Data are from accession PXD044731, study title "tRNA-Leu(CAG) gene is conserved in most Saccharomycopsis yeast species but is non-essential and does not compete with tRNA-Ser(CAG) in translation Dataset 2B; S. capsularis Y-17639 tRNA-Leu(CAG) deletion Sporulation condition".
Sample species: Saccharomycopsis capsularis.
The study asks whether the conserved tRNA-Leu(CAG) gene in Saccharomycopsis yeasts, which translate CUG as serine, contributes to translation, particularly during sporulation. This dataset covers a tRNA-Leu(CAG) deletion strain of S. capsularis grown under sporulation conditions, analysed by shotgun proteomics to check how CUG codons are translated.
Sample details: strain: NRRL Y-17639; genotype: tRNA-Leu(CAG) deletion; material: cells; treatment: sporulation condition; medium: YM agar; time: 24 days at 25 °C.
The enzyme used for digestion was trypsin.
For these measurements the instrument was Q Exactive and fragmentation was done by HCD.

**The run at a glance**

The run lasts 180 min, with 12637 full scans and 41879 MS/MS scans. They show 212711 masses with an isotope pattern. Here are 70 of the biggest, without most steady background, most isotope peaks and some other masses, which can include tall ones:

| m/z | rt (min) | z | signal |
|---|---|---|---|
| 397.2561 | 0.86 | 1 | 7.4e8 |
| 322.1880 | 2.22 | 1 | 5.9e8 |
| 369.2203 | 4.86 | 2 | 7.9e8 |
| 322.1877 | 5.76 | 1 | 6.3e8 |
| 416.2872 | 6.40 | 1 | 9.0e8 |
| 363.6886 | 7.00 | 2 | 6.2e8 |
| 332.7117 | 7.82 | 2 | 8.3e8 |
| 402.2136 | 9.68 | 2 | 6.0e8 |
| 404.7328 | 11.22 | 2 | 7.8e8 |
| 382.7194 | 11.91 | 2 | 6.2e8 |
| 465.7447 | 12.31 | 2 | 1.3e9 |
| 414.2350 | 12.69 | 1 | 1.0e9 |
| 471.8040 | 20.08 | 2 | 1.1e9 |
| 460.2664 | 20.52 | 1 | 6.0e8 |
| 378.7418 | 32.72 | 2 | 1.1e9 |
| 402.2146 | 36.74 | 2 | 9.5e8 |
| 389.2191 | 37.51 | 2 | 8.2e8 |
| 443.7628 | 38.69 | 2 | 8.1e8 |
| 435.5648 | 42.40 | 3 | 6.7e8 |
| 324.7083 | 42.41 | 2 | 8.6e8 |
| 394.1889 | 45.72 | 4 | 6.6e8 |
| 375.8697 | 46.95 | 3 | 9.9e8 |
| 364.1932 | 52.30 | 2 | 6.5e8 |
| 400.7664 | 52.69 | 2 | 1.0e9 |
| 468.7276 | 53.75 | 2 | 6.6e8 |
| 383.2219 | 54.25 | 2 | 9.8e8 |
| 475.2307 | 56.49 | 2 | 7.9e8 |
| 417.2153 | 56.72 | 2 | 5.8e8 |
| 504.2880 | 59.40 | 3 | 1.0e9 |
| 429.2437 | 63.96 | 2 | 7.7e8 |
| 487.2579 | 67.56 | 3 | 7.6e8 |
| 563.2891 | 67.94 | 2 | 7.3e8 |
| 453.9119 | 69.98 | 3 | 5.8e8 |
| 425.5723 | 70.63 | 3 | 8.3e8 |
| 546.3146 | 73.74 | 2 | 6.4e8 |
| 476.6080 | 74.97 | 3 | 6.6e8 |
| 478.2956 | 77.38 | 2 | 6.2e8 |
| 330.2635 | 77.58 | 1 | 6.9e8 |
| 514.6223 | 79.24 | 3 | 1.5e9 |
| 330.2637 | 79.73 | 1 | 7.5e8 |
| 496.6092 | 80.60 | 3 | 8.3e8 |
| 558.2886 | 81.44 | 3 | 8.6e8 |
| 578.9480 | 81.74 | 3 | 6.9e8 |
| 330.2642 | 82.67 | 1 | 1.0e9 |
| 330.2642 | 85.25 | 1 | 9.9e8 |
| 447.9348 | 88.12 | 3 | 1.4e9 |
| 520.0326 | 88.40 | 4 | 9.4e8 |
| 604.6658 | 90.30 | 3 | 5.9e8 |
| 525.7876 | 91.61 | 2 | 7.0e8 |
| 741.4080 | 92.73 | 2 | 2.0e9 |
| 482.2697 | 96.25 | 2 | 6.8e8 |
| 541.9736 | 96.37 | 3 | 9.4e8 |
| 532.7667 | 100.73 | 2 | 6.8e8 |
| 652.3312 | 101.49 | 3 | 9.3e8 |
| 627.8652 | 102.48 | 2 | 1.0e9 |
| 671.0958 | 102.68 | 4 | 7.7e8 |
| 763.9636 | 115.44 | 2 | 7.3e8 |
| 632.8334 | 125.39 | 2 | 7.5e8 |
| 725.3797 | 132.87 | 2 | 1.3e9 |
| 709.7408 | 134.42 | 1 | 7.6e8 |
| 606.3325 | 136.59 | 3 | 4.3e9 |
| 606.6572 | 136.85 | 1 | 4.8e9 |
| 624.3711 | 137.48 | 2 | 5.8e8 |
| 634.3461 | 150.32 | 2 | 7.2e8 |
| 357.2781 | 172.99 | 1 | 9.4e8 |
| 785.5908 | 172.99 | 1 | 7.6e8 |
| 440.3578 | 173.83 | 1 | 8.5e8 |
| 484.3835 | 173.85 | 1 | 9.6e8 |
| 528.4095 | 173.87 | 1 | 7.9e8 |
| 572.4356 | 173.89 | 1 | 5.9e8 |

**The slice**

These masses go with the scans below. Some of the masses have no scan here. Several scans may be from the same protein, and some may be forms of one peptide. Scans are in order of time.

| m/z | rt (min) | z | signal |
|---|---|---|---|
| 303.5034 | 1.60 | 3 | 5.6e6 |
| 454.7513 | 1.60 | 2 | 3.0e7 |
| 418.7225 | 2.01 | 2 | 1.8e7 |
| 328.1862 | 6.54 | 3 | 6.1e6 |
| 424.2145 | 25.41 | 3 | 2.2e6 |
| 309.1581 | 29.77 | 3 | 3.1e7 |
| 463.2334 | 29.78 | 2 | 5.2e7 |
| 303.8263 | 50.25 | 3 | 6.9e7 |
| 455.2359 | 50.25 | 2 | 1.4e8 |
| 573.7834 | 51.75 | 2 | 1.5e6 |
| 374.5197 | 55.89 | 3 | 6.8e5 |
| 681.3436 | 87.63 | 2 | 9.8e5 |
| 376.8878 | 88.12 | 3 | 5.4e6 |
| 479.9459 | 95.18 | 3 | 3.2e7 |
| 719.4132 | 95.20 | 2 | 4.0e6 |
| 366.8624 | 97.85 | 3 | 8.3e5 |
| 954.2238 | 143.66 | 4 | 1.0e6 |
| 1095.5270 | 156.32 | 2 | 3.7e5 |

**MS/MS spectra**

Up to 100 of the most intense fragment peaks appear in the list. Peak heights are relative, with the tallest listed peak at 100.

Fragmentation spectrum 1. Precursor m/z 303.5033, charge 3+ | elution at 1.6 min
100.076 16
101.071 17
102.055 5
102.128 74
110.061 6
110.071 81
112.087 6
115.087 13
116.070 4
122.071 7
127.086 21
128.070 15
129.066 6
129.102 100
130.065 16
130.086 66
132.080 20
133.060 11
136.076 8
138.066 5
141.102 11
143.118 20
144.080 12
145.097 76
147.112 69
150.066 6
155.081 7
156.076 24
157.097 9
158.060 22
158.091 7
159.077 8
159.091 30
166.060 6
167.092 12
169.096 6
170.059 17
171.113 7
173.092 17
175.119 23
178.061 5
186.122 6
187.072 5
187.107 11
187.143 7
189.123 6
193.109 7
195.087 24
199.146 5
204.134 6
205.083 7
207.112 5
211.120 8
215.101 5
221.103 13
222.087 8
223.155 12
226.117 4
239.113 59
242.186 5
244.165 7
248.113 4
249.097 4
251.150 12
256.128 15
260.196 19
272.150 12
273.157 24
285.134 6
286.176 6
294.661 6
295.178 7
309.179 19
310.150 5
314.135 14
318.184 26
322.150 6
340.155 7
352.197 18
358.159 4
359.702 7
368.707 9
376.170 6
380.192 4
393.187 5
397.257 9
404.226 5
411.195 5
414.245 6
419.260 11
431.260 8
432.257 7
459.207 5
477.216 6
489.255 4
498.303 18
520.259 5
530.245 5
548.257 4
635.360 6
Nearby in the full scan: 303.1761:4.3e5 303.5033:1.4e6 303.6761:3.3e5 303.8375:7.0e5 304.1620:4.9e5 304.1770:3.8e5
Peptide matches: {"TATHTHIK": "99%"}
From: RuvB-like helicase (DASC09_033060, A0AAV5QMP4, Saccharomycopsis crataegensis)
Matched peaks: 147.11 [y1], 260.20 [y2], 397.26 [y3], 498.30 [y4], 635.36 [y5], 318.18 [y5^2], 368.71 [y6^2], 404.23 [y7^2], 173.09 [b2], 411.20 [b4], 129.10 [y1-18], 130.09 [y1-17], 242.19 [y2-18], 309.18 [y5-18^2], 359.70 [y6-18^2], 155.08 [b2-18], 256.13 [b3-18], 393.19 [b4-18], 145.10 [a2], 310.15 [ATH internal], 352.20 [THI internal], 358.16 [HTH-18 internal], 376.17 [HTH internal], 477.22 [THTH internal], 489.26 [HTHI internal], 110.07 [immonium H]

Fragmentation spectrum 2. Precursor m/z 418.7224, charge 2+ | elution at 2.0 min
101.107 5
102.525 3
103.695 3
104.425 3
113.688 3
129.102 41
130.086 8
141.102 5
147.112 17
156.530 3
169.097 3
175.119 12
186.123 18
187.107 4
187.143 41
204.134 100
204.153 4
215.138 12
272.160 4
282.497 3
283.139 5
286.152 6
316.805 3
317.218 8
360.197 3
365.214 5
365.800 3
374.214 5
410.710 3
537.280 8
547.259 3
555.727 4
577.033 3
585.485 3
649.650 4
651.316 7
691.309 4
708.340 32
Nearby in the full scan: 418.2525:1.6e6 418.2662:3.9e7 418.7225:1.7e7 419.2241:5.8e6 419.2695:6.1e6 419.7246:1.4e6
Peptide matches: {"KGNYAQR": "95%"}
From: Histone H2A (DASC09_032250, A0AAV5QVS3, Saccharomycopsis crataegensis)
Matched peaks: 175.12 [y1], 374.21 [y3], 537.28 [y4], 651.32 [y5], 708.34 [y6], 186.12 [b2], 286.15 [y2-17], 691.31 [y6-17], 169.10 [b2-17], 283.14 [b3-17], 101.11 [a1]

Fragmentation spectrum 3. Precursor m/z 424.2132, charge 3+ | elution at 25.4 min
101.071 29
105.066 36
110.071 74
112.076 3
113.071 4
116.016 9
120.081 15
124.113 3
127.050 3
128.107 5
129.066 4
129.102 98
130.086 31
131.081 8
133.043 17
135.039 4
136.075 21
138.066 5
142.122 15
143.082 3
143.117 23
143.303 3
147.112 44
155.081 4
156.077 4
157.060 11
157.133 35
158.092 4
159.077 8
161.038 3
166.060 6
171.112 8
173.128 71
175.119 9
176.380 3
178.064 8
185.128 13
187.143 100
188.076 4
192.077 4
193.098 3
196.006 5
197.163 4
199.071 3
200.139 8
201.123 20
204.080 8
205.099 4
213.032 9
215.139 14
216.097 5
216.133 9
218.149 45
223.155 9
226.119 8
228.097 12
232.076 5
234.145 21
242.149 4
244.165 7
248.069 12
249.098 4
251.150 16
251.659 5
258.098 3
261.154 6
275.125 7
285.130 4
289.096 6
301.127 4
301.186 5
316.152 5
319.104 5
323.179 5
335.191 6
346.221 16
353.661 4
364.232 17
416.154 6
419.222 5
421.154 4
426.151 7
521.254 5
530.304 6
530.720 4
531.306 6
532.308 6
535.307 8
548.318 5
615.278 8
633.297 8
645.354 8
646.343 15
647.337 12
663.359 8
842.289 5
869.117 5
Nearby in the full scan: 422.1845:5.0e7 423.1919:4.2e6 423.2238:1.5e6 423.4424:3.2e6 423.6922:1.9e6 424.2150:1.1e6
Peptide matches: no confident match

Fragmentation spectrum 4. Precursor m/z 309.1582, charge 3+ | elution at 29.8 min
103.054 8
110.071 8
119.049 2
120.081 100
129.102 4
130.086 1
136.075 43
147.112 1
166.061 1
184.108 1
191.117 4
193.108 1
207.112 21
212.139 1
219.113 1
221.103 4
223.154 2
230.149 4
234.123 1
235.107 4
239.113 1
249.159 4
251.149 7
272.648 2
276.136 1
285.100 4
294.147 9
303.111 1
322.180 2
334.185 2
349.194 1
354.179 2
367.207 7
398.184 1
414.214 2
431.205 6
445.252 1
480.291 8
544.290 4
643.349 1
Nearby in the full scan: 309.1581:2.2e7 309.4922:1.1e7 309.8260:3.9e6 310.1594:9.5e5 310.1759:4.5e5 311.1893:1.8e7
Peptide matches: {"FAYLHM[Oxidation]K": "99%"}
From: Ribosomal 60S subunit protein L31A (DASC09_009320, A0AAV5QG42, Saccharomycopsis crataegensis)
Matched peaks: 147.11 [y1], 294.15 [y2], 431.21 [y3], 544.29 [y4], 272.65 [y4^2], 354.18 [y5^2], 219.11 [b2], 129.10 [y1-18], 130.09 [y1-17], 230.15 [y2-64], 276.14 [y2-18], 367.21 [y3-64], 480.29 [y4-64], 643.35 [y5-64], 322.18 [y5-64^2], 191.12 [a2], 207.11 [AY-28 internal], 223.15 [LH-28 internal], 235.11 [AY internal], 251.15 [LH internal], 285.10 [HM[Oxidation] internal], 398.18 [LHM[Oxidation] internal], 414.21 [YLH internal], 110.07 [immonium H], 120.08 [immonium F], 136.08 [immonium Y]

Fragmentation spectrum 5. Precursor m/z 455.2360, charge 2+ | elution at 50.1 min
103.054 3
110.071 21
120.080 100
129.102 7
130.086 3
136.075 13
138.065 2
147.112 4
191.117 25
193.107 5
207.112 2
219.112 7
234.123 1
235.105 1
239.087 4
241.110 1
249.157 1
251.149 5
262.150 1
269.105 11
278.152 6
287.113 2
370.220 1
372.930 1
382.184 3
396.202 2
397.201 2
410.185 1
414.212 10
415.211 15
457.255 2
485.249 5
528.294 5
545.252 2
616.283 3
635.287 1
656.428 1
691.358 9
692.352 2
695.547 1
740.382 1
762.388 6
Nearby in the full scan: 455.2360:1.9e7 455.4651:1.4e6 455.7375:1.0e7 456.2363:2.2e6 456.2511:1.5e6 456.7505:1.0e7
Against scan 4, this peptide measures about 16.00 Da lighter. The peaks in common include that scan's b2 and y1. Moved by the same mass: that scan's y2 to 278.15, y3 to 415.21, y4 to 528.29.
Peptide matches: {"FAYLHMK": "99%"}
From: Ribosomal 60S subunit protein L31A (DASC09_009320, A0AAV5QG42, Saccharomycopsis crataegensis)
Matched peaks: 147.11 [y1], 278.15 [y2], 415.21 [y3], 528.29 [y4], 691.36 [y5], 762.39 [y6], 219.11 [b2], 382.18 [b6^2], 129.10 [y1-18], 130.09 [y1-17], 397.20 [y3-18], 191.12 [a2], 207.11 [AY-28 internal], 235.11 [AY internal], 241.11 [HM-28 internal], 251.15 [LH internal], 269.11 [HM internal], 414.21 [YLH internal], 485.25 [AYLH internal], 545.25 [YLHM internal], 110.07 [immonium H], 120.08 [immonium F], 136.08 [immonium Y]

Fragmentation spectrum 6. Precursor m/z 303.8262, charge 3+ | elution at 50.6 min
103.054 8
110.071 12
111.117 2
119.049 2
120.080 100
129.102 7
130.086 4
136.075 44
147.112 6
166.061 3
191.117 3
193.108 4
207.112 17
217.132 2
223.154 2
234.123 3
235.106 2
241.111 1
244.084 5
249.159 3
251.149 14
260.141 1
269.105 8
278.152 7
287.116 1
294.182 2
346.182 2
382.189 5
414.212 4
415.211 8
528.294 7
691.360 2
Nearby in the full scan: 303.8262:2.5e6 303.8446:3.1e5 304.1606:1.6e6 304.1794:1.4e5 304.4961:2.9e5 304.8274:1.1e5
Same neutral mass as scan 5, in a different charge state and at about the same time. Shared peaks include scan 5's y1, y2, y3, y4 and y5.
Peptide matches: {"FAYLHMK": "99%"}
From: Ribosomal 60S subunit protein L31A (DASC09_009320, A0AAV5QG42, Saccharomycopsis crataegensis)
Matched peaks: 147.11 [y1], 278.15 [y2], 415.21 [y3], 528.29 [y4], 691.36 [y5], 346.18 [y5^2], 129.10 [y1-18], 130.09 [y1-17], 260.14 [y2-18], 191.12 [a2], 207.11 [AY-28 internal], 223.15 [LH-28 internal], 235.11 [AY internal], 241.11 [HM-28 internal], 251.15 [LH internal], 269.11 [HM internal], 382.19 [LHM internal], 414.21 [YLH internal], 110.07 [immonium H], 120.08 [immonium F], 136.08 [immonium Y]

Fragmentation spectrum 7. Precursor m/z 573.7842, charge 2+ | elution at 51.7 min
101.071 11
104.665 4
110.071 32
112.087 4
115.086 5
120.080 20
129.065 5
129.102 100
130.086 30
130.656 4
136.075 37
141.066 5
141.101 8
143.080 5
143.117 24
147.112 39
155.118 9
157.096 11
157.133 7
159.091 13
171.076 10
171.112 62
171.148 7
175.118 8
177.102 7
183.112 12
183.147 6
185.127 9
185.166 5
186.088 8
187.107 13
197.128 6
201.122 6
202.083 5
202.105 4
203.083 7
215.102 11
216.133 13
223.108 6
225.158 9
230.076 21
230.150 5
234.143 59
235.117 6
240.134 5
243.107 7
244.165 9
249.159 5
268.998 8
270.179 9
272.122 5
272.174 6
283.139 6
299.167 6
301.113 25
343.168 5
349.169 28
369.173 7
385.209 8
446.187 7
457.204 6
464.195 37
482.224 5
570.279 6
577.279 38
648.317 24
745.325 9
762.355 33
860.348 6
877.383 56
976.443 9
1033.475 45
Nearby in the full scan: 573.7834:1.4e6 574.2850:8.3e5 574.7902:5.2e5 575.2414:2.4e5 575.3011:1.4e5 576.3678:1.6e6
Peptide matches: {"[Delta:H(2)C(2)]-AVSTANLDDSK": "55%", "none of these": "45%"}
From: Vacuolar transporter chaperone (DASC09_056910, A0AAV5QTX1, Saccharomycopsis crataegensis), if the peptide is right
Matched peaks: 147.11 [y1], 234.14 [y2], 349.17 [y3], 464.20 [y4], 577.28 [y5], 762.36 [y7], 197.13 [b2], 385.21 [b4], 570.28 [b6], 129.10 [y1-18], 130.09 [y1-17], 216.13 [y2-18], 446.19 [y4-18], 745.33 [y7-17], 299.17 [ANL internal]

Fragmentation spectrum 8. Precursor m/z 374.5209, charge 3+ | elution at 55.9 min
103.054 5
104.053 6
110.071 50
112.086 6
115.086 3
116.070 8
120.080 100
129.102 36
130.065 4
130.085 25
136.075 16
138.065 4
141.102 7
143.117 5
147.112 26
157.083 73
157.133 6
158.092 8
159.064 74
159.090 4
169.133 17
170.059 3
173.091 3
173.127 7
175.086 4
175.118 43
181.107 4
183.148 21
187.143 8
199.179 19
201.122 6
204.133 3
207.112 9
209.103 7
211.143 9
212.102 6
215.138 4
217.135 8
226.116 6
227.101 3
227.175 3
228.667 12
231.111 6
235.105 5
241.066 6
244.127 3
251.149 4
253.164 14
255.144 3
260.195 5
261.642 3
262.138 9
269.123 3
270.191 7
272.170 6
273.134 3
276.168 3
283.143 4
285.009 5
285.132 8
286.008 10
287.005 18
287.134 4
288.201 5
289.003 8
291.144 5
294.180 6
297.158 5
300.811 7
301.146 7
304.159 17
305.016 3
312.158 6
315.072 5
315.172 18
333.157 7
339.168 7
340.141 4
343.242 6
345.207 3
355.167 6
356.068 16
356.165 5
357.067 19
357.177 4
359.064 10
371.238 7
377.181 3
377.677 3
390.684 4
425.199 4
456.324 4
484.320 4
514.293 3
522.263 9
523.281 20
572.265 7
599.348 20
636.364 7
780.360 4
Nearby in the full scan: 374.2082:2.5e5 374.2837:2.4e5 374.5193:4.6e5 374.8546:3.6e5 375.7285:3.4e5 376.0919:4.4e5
Peptide matches: {"PLMAHFYDK": "95%"}
From: Mannosyltransferase complex subunit (DASC09_017450, A0AAV5QHK2, Saccharomycopsis crataegensis)
Matched peaks: 147.11 [y1], 262.14 [y2], 425.20 [y3], 572.27 [y4], 355.17 [y5^2], 780.36 [y6], 390.68 [y6^2], 211.14 [b2], 129.10 [y1-18], 130.09 [y1-17], 244.13 [y2-18], 183.15 [a2], 340.14 [MAH internal], 104.05 [immonium M], 110.07 [immonium H], 120.08 [immonium F], 136.08 [immonium Y]

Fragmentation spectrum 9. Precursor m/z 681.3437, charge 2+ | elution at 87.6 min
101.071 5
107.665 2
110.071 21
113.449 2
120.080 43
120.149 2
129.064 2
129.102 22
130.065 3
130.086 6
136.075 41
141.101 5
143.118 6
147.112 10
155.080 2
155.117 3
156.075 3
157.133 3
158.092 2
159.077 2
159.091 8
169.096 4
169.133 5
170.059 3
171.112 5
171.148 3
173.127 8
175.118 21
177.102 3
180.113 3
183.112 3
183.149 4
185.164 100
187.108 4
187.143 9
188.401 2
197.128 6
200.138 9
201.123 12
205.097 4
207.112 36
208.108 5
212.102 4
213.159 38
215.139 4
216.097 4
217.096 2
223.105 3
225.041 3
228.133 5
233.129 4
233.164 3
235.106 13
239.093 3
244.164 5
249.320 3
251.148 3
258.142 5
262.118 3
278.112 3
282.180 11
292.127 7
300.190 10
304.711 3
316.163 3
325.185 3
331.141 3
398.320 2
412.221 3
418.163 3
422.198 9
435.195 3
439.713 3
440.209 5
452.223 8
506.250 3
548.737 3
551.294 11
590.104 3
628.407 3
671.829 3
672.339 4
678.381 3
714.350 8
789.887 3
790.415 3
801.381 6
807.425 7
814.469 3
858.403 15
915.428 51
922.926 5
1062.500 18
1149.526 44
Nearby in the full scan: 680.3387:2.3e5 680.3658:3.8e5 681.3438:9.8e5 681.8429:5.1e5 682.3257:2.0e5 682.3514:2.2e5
Peptide matches: {"VISFGGSYVNYR": "99%"}
From: DNA-directed RNA polymerase subunit (DASC09_023300, A0AAV5QJ78, Saccharomycopsis crataegensis)
Matched peaks: 175.12 [y1], 452.22 [y3], 551.29 [y4], 714.35 [y5], 801.38 [y6], 858.40 [y7], 915.43 [y8], 1062.50 [y9], 1149.53 [y10], 213.16 [b2], 300.19 [b3], 158.09 [y1-17], 435.20 [y3-17], 282.18 [b3-18], 185.16 [a2], 672.34 [precursor-18^2], 173.13 [IS-28 internal], 177.10 [FG-28 internal], 183.11 [IS-18 internal], 201.12 [IS internal], 205.10 [FG internal], 207.11 [SF-28 internal], 217.10 [SF-18 internal], 235.11 [SF internal], 262.12 [FGG internal], 278.11 [NY internal], 292.13 [SFG internal], 120.08 [immonium F], 136.08 [immonium Y]

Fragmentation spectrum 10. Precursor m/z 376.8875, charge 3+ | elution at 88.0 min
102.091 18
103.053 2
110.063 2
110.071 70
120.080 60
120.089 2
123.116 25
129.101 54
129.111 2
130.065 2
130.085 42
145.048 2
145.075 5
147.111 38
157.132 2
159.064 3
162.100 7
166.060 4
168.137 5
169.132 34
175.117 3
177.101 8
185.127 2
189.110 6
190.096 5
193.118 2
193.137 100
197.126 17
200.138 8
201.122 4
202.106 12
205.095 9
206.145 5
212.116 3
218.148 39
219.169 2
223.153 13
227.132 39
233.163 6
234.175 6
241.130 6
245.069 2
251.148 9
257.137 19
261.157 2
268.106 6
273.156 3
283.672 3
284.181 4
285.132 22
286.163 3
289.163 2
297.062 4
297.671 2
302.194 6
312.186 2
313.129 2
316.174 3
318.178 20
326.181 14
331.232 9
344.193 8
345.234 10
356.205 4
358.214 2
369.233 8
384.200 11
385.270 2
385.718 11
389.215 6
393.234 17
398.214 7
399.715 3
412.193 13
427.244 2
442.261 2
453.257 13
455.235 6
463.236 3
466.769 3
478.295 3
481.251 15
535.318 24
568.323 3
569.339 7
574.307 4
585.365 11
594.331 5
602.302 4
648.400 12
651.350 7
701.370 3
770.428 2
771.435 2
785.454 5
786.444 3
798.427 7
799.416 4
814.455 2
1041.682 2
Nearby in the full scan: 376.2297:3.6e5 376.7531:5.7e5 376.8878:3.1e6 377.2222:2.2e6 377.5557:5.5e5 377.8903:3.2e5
Peptide matches: {"PVFHIGFIAK": "99%"}
From: DNA-directed RNA polymerase subunit (DASC09_023300, A0AAV5QJ78, Saccharomycopsis crataegensis)
Matched peaks: 147.11 [y1], 218.15 [y2], 331.23 [y3], 478.30 [y4], 535.32 [y5], 648.40 [y6], 785.45 [y7], 393.23 [y7^2], 466.77 [y8^2], 197.13 [b2], 344.19 [b3], 481.25 [b4], 241.13 [b4^2], 594.33 [b5], 297.67 [b5^2], 651.35 [b6], 326.18 [b6^2], 798.43 [b7], 399.72 [b7^2], 129.10 [y1-18], 130.09 [y1-17], 200.14 [y2-18], 201.12 [y2-17], 463.24 [b4-18], 169.13 [a2], 453.26 [a4], 770.43 [a7], 157.13 [IA-28 internal], 177.10 [GF-28 internal], 185.13 [IA internal], 205.10 [GF internal], 223.15 [HI-28 internal], 233.16 [FI-28 internal], 251.15 [HI internal], 257.14 [FH-28 internal], 261.16 [FI internal], 285.13 [FH internal], 318.18 [IGF internal], 384.20 [VFH internal], 389.22 [GFIA internal], 398.21 [FHI internal], 455.24 [FHIG internal], 110.07 [immonium H], 120.08 [immonium F]

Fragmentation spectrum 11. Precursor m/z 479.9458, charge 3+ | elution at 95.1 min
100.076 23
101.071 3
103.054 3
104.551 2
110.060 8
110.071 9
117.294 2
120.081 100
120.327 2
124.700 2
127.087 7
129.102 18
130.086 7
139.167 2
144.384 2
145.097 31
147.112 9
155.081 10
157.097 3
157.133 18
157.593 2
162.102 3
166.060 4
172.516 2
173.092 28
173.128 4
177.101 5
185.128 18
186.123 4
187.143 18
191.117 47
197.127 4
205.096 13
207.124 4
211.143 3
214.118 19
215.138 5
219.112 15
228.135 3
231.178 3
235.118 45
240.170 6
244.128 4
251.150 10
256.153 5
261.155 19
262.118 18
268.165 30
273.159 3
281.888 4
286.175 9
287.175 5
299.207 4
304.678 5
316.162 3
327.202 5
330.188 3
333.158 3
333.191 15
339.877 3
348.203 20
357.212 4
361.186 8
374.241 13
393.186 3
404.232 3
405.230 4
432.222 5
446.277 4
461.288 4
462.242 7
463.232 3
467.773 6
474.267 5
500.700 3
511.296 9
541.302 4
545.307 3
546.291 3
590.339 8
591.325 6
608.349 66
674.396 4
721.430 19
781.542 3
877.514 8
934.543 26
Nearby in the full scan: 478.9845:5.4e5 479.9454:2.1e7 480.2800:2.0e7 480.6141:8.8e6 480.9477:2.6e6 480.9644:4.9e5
Peptide matches: {"ATIAFGGVLPHINK": "99%"}
From: a variant or close relative of Histone H2A (DASC09_032250, A0AAV5QVS3, Saccharomycopsis crataegensis)
Matched peaks: 147.11 [y1], 261.16 [y2], 374.24 [y3], 511.30 [y4], 256.15 [y4^2], 608.35 [y5], 304.68 [y5^2], 721.43 [y6], 877.51 [y8], 934.54 [y9], 467.77 [y9^2], 173.09 [b2], 286.18 [b3], 357.21 [b4], 129.10 [y1-18], 130.09 [y1-17], 244.13 [y2-17], 591.33 [y5-17], 155.08 [b2-18], 268.17 [b3-18], 145.10 [a2], 474.27 [precursor-17^3], 157.10 [GV internal], 157.13 [IA-28 internal], 177.10 [FG-28 internal], 185.13 [IA internal], 187.14 [TI-28 internal], 191.12 [AF-28 internal], 197.13 [TI-18 internal], 205.10 [FG internal], 207.12 [PH-28 internal], 211.14 [LP internal], 214.12 [GGV internal], 215.14 [TI internal], 219.11 [AF internal], 228.14 [IN internal], 235.12 [PH internal], 251.15 [HI internal], 262.12 [FGG internal], 327.20 [GGVL internal], 348.20 [LPH internal], 361.19 [FGGV internal], 461.29 [LPHI internal], 462.24 [PHIN internal], 110.07 [immonium H], 120.08 [immonium F]

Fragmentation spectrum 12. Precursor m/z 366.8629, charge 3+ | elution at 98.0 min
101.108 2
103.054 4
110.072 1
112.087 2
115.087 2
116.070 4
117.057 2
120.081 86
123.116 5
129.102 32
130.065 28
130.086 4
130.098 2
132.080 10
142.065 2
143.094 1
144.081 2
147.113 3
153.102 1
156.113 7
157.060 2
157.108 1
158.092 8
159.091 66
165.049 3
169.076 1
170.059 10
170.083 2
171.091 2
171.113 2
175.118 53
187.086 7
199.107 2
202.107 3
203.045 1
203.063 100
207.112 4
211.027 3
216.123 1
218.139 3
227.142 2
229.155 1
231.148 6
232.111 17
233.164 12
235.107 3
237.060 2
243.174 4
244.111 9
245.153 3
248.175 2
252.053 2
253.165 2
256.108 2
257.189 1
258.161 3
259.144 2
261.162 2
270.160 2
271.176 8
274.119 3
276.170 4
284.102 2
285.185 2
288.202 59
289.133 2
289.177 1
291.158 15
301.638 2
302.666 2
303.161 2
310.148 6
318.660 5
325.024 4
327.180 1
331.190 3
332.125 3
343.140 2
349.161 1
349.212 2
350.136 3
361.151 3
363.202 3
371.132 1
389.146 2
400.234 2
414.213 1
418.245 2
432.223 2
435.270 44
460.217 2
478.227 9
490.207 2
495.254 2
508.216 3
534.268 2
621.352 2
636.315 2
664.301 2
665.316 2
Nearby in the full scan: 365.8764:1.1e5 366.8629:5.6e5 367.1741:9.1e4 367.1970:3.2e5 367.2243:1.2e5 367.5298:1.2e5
Peptide matches: {"KFSDWFIR": "99%"}
From: Eukaryotic translation initiation factor 3 subunit L (DASC09_021430, A0AAV5QJ08, Saccharomycopsis crataegensis)
Matched peaks: 175.12 [y1], 288.20 [y2], 435.27 [y3], 218.14 [y3^2], 621.35 [y4], 276.17 [b2], 363.20 [b3], 478.23 [b4], 664.30 [b5], 157.11 [y1-18], 158.09 [y1-17], 271.18 [y2-17], 418.25 [y3-17], 302.67 [y4-17^2], 258.16 [b2-18], 259.14 [b2-17], 460.22 [b4-18], 101.11 [a1], 248.18 [a2], 636.32 [a5], 207.11 [FS-28 internal], 235.11 [FS internal], 332.13 [FSD-18 internal], 350.14 [FSD internal], 371.13 [SDW-18 internal], 389.15 [SDW internal], 112.09 [immonium R-17], 120.08 [immonium F], 159.09 [immonium W]

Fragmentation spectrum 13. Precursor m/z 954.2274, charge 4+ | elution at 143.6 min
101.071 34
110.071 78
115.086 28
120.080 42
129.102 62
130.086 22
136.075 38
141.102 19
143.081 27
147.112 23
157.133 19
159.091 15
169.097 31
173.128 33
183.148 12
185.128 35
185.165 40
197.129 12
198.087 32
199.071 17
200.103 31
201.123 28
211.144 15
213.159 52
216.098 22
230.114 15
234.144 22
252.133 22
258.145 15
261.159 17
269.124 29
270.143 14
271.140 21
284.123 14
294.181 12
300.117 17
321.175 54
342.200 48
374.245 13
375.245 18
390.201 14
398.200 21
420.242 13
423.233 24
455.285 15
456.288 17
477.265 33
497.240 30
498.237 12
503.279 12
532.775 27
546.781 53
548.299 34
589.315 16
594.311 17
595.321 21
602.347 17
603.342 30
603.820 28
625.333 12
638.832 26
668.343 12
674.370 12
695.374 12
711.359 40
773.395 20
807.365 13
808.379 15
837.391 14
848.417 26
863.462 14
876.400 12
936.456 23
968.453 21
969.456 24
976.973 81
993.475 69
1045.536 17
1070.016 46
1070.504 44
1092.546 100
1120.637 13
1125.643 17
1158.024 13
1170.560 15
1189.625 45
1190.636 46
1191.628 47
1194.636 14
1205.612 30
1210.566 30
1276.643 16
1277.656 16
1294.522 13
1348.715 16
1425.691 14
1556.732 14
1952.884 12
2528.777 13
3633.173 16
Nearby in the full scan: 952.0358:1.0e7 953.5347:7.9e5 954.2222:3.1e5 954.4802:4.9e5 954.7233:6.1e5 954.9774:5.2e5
Peptide matches: {"SVVHPGEMVGVLAAQSIGEPATQMTLNTFHYAGVSSK": "99%"}
From: DNA-directed RNA polymerase subunit (DASC09_023300, A0AAV5QJ78, Saccharomycopsis crataegensis)
Matched peaks: 147.11 [y1], 234.14 [y2], 321.18 [y3], 420.24 [y4], 477.27 [y5], 548.30 [y6], 711.36 [y7], 848.42 [y8], 1210.57 [y11], 976.97 [y18^2], 1070.02 [y20^2], 423.23 [b4], 837.39 [b8], 936.46 [b9], 993.48 [b10], 497.24 [b10^2], 1092.55 [b11], 546.78 [b11^2], 1205.61 [b12], 638.83 [b13^2], 129.10 [y1-18], 130.09 [y1-17], 968.45 [y18-17^2], 169.10 [b2-18], 594.31 [b12-18^2], 773.40 [b16-17^2], 115.09 [AA-28 internal], 143.08 [AA internal], 157.13 [LA-28 internal], 173.13 [SI-28 internal], 185.13 [LA internal], 185.17 [VL-28 internal], 198.09 [QS-18 internal], 200.10 [AQ internal], 201.12 [SI internal], 213.16 [VL internal], 216.10 [QS internal], 230.11 [TQ internal], 252.13 [PAT-18 internal], 258.15 [SIG internal], 270.14 [PAT internal], 271.14 [AAQ internal], 284.12 [PGE internal], 398.20 [PATQ internal], 101.07 [immonium Q], 110.07 [immonium H], 120.08 [immonium F], 136.08 [immonium Y]

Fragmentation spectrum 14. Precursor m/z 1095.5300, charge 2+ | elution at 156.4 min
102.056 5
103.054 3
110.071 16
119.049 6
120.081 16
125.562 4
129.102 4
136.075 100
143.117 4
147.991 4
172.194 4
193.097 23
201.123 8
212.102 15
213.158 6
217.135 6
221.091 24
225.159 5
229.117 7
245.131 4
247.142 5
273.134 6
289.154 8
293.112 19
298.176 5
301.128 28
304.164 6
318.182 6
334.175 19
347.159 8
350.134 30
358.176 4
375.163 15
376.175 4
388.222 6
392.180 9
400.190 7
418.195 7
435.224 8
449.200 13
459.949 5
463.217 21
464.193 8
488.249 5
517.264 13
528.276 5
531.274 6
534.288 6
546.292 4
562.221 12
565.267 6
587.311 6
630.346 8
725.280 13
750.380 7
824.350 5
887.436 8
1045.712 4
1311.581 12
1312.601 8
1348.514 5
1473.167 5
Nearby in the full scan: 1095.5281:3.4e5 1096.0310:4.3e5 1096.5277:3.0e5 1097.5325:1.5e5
Peptide matches: {"LGYEVFGLPNYLVYHYNE": "90%"}
From: Mannosyltransferase complex subunit (DASC09_017450, A0AAV5QHK2, Saccharomycopsis crataegensis)
Matched peaks: 562.22 [y4], 725.28 [y5], 824.35 [y6], 1311.58 [y10], 334.18 [b3], 463.22 [b4], 143.12 [a2], 435.22 [a4], 304.16 [VFG internal], 350.13 [GYE internal], 375.16 [PNY internal], 392.18 [YEV internal], 449.20 [GYEV internal], 488.25 [LPNY internal], 587.31 [PNYLV internal], 750.38 [PNYLVY internal], 102.06 [immonium E], 110.07 [immonium H], 120.08 [immonium F], 136.08 [immonium Y]

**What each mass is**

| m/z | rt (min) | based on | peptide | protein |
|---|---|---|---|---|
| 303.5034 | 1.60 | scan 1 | TATHTHIK | RuvB-like helicase (A0AAV5QMP4) |
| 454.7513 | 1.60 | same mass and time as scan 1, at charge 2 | TATHTHIK | RuvB-like helicase (A0AAV5QMP4) |
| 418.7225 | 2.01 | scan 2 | KGNYAQR | Histone H2A (A0AAV5QVS3) |
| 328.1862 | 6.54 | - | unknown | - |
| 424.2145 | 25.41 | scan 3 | unknown | - |
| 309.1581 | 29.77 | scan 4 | FAYLHM[Oxidation]K | Ribosomal 60S subunit protein L31A (A0AAV5QG42) |
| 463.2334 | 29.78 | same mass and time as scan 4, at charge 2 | FAYLHM[Oxidation]K | Ribosomal 60S subunit protein L31A (A0AAV5QG42) |
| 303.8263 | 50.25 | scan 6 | FAYLHMK | Ribosomal 60S subunit protein L31A (A0AAV5QG42) |
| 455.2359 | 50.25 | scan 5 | FAYLHMK | Ribosomal 60S subunit protein L31A (A0AAV5QG42) |
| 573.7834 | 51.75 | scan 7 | [Delta:H(2)C(2)]-AVSTANLDDSK (uncertain) | Vacuolar transporter chaperone (A0AAV5QTX1), if the peptide is right |
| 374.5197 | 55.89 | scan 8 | PLMAHFYDK | Mannosyltransferase complex subunit (A0AAV5QHK2) |
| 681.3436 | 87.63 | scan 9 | VISFGGSYVNYR | DNA-directed RNA polymerase subunit (A0AAV5QJ78) |
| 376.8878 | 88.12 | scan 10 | PVFHIGFIAK | DNA-directed RNA polymerase subunit (A0AAV5QJ78) |
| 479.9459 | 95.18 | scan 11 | ATIAFGGVLPHINK | a variant or close relative of Histone H2A (A0AAV5QVS3) |
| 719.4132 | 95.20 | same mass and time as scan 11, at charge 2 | ATIAFGGVLPHINK | a variant or close relative of Histone H2A (A0AAV5QVS3) |
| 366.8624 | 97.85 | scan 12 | KFSDWFIR | Eukaryotic translation initiation factor 3 subunit L (A0AAV5QJ08) |
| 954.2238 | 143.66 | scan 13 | SVVHPGEMVGVLAAQSIGEPATQMTLNTFHYAGVSSK | DNA-directed RNA polymerase subunit (A0AAV5QJ78) |
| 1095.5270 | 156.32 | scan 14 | LGYEVFGLPNYLVYHYNE | Mannosyltransferase complex subunit (A0AAV5QHK2) |

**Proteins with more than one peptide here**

- Scans 2 and 11: 2 peptides of Histone H2A (DASC09_032250, A0AAV5QVS3, Saccharomycopsis crataegensis) or of its close relatives.
- Scans 8 and 14: 2 peptides of Mannosyltransferase complex subunit (DASC09_017450, A0AAV5QHK2, Saccharomycopsis crataegensis). These scans cover residues 297-305 and 357-374 of its 374 residues.
- Scans 9, 10 and 13: 3 peptides of DNA-directed RNA polymerase subunit (DASC09_023300, A0AAV5QJ78, Saccharomycopsis crataegensis). These scans cover residues 90-99, 1063-1099 and 1364-1375 of its 1744 residues.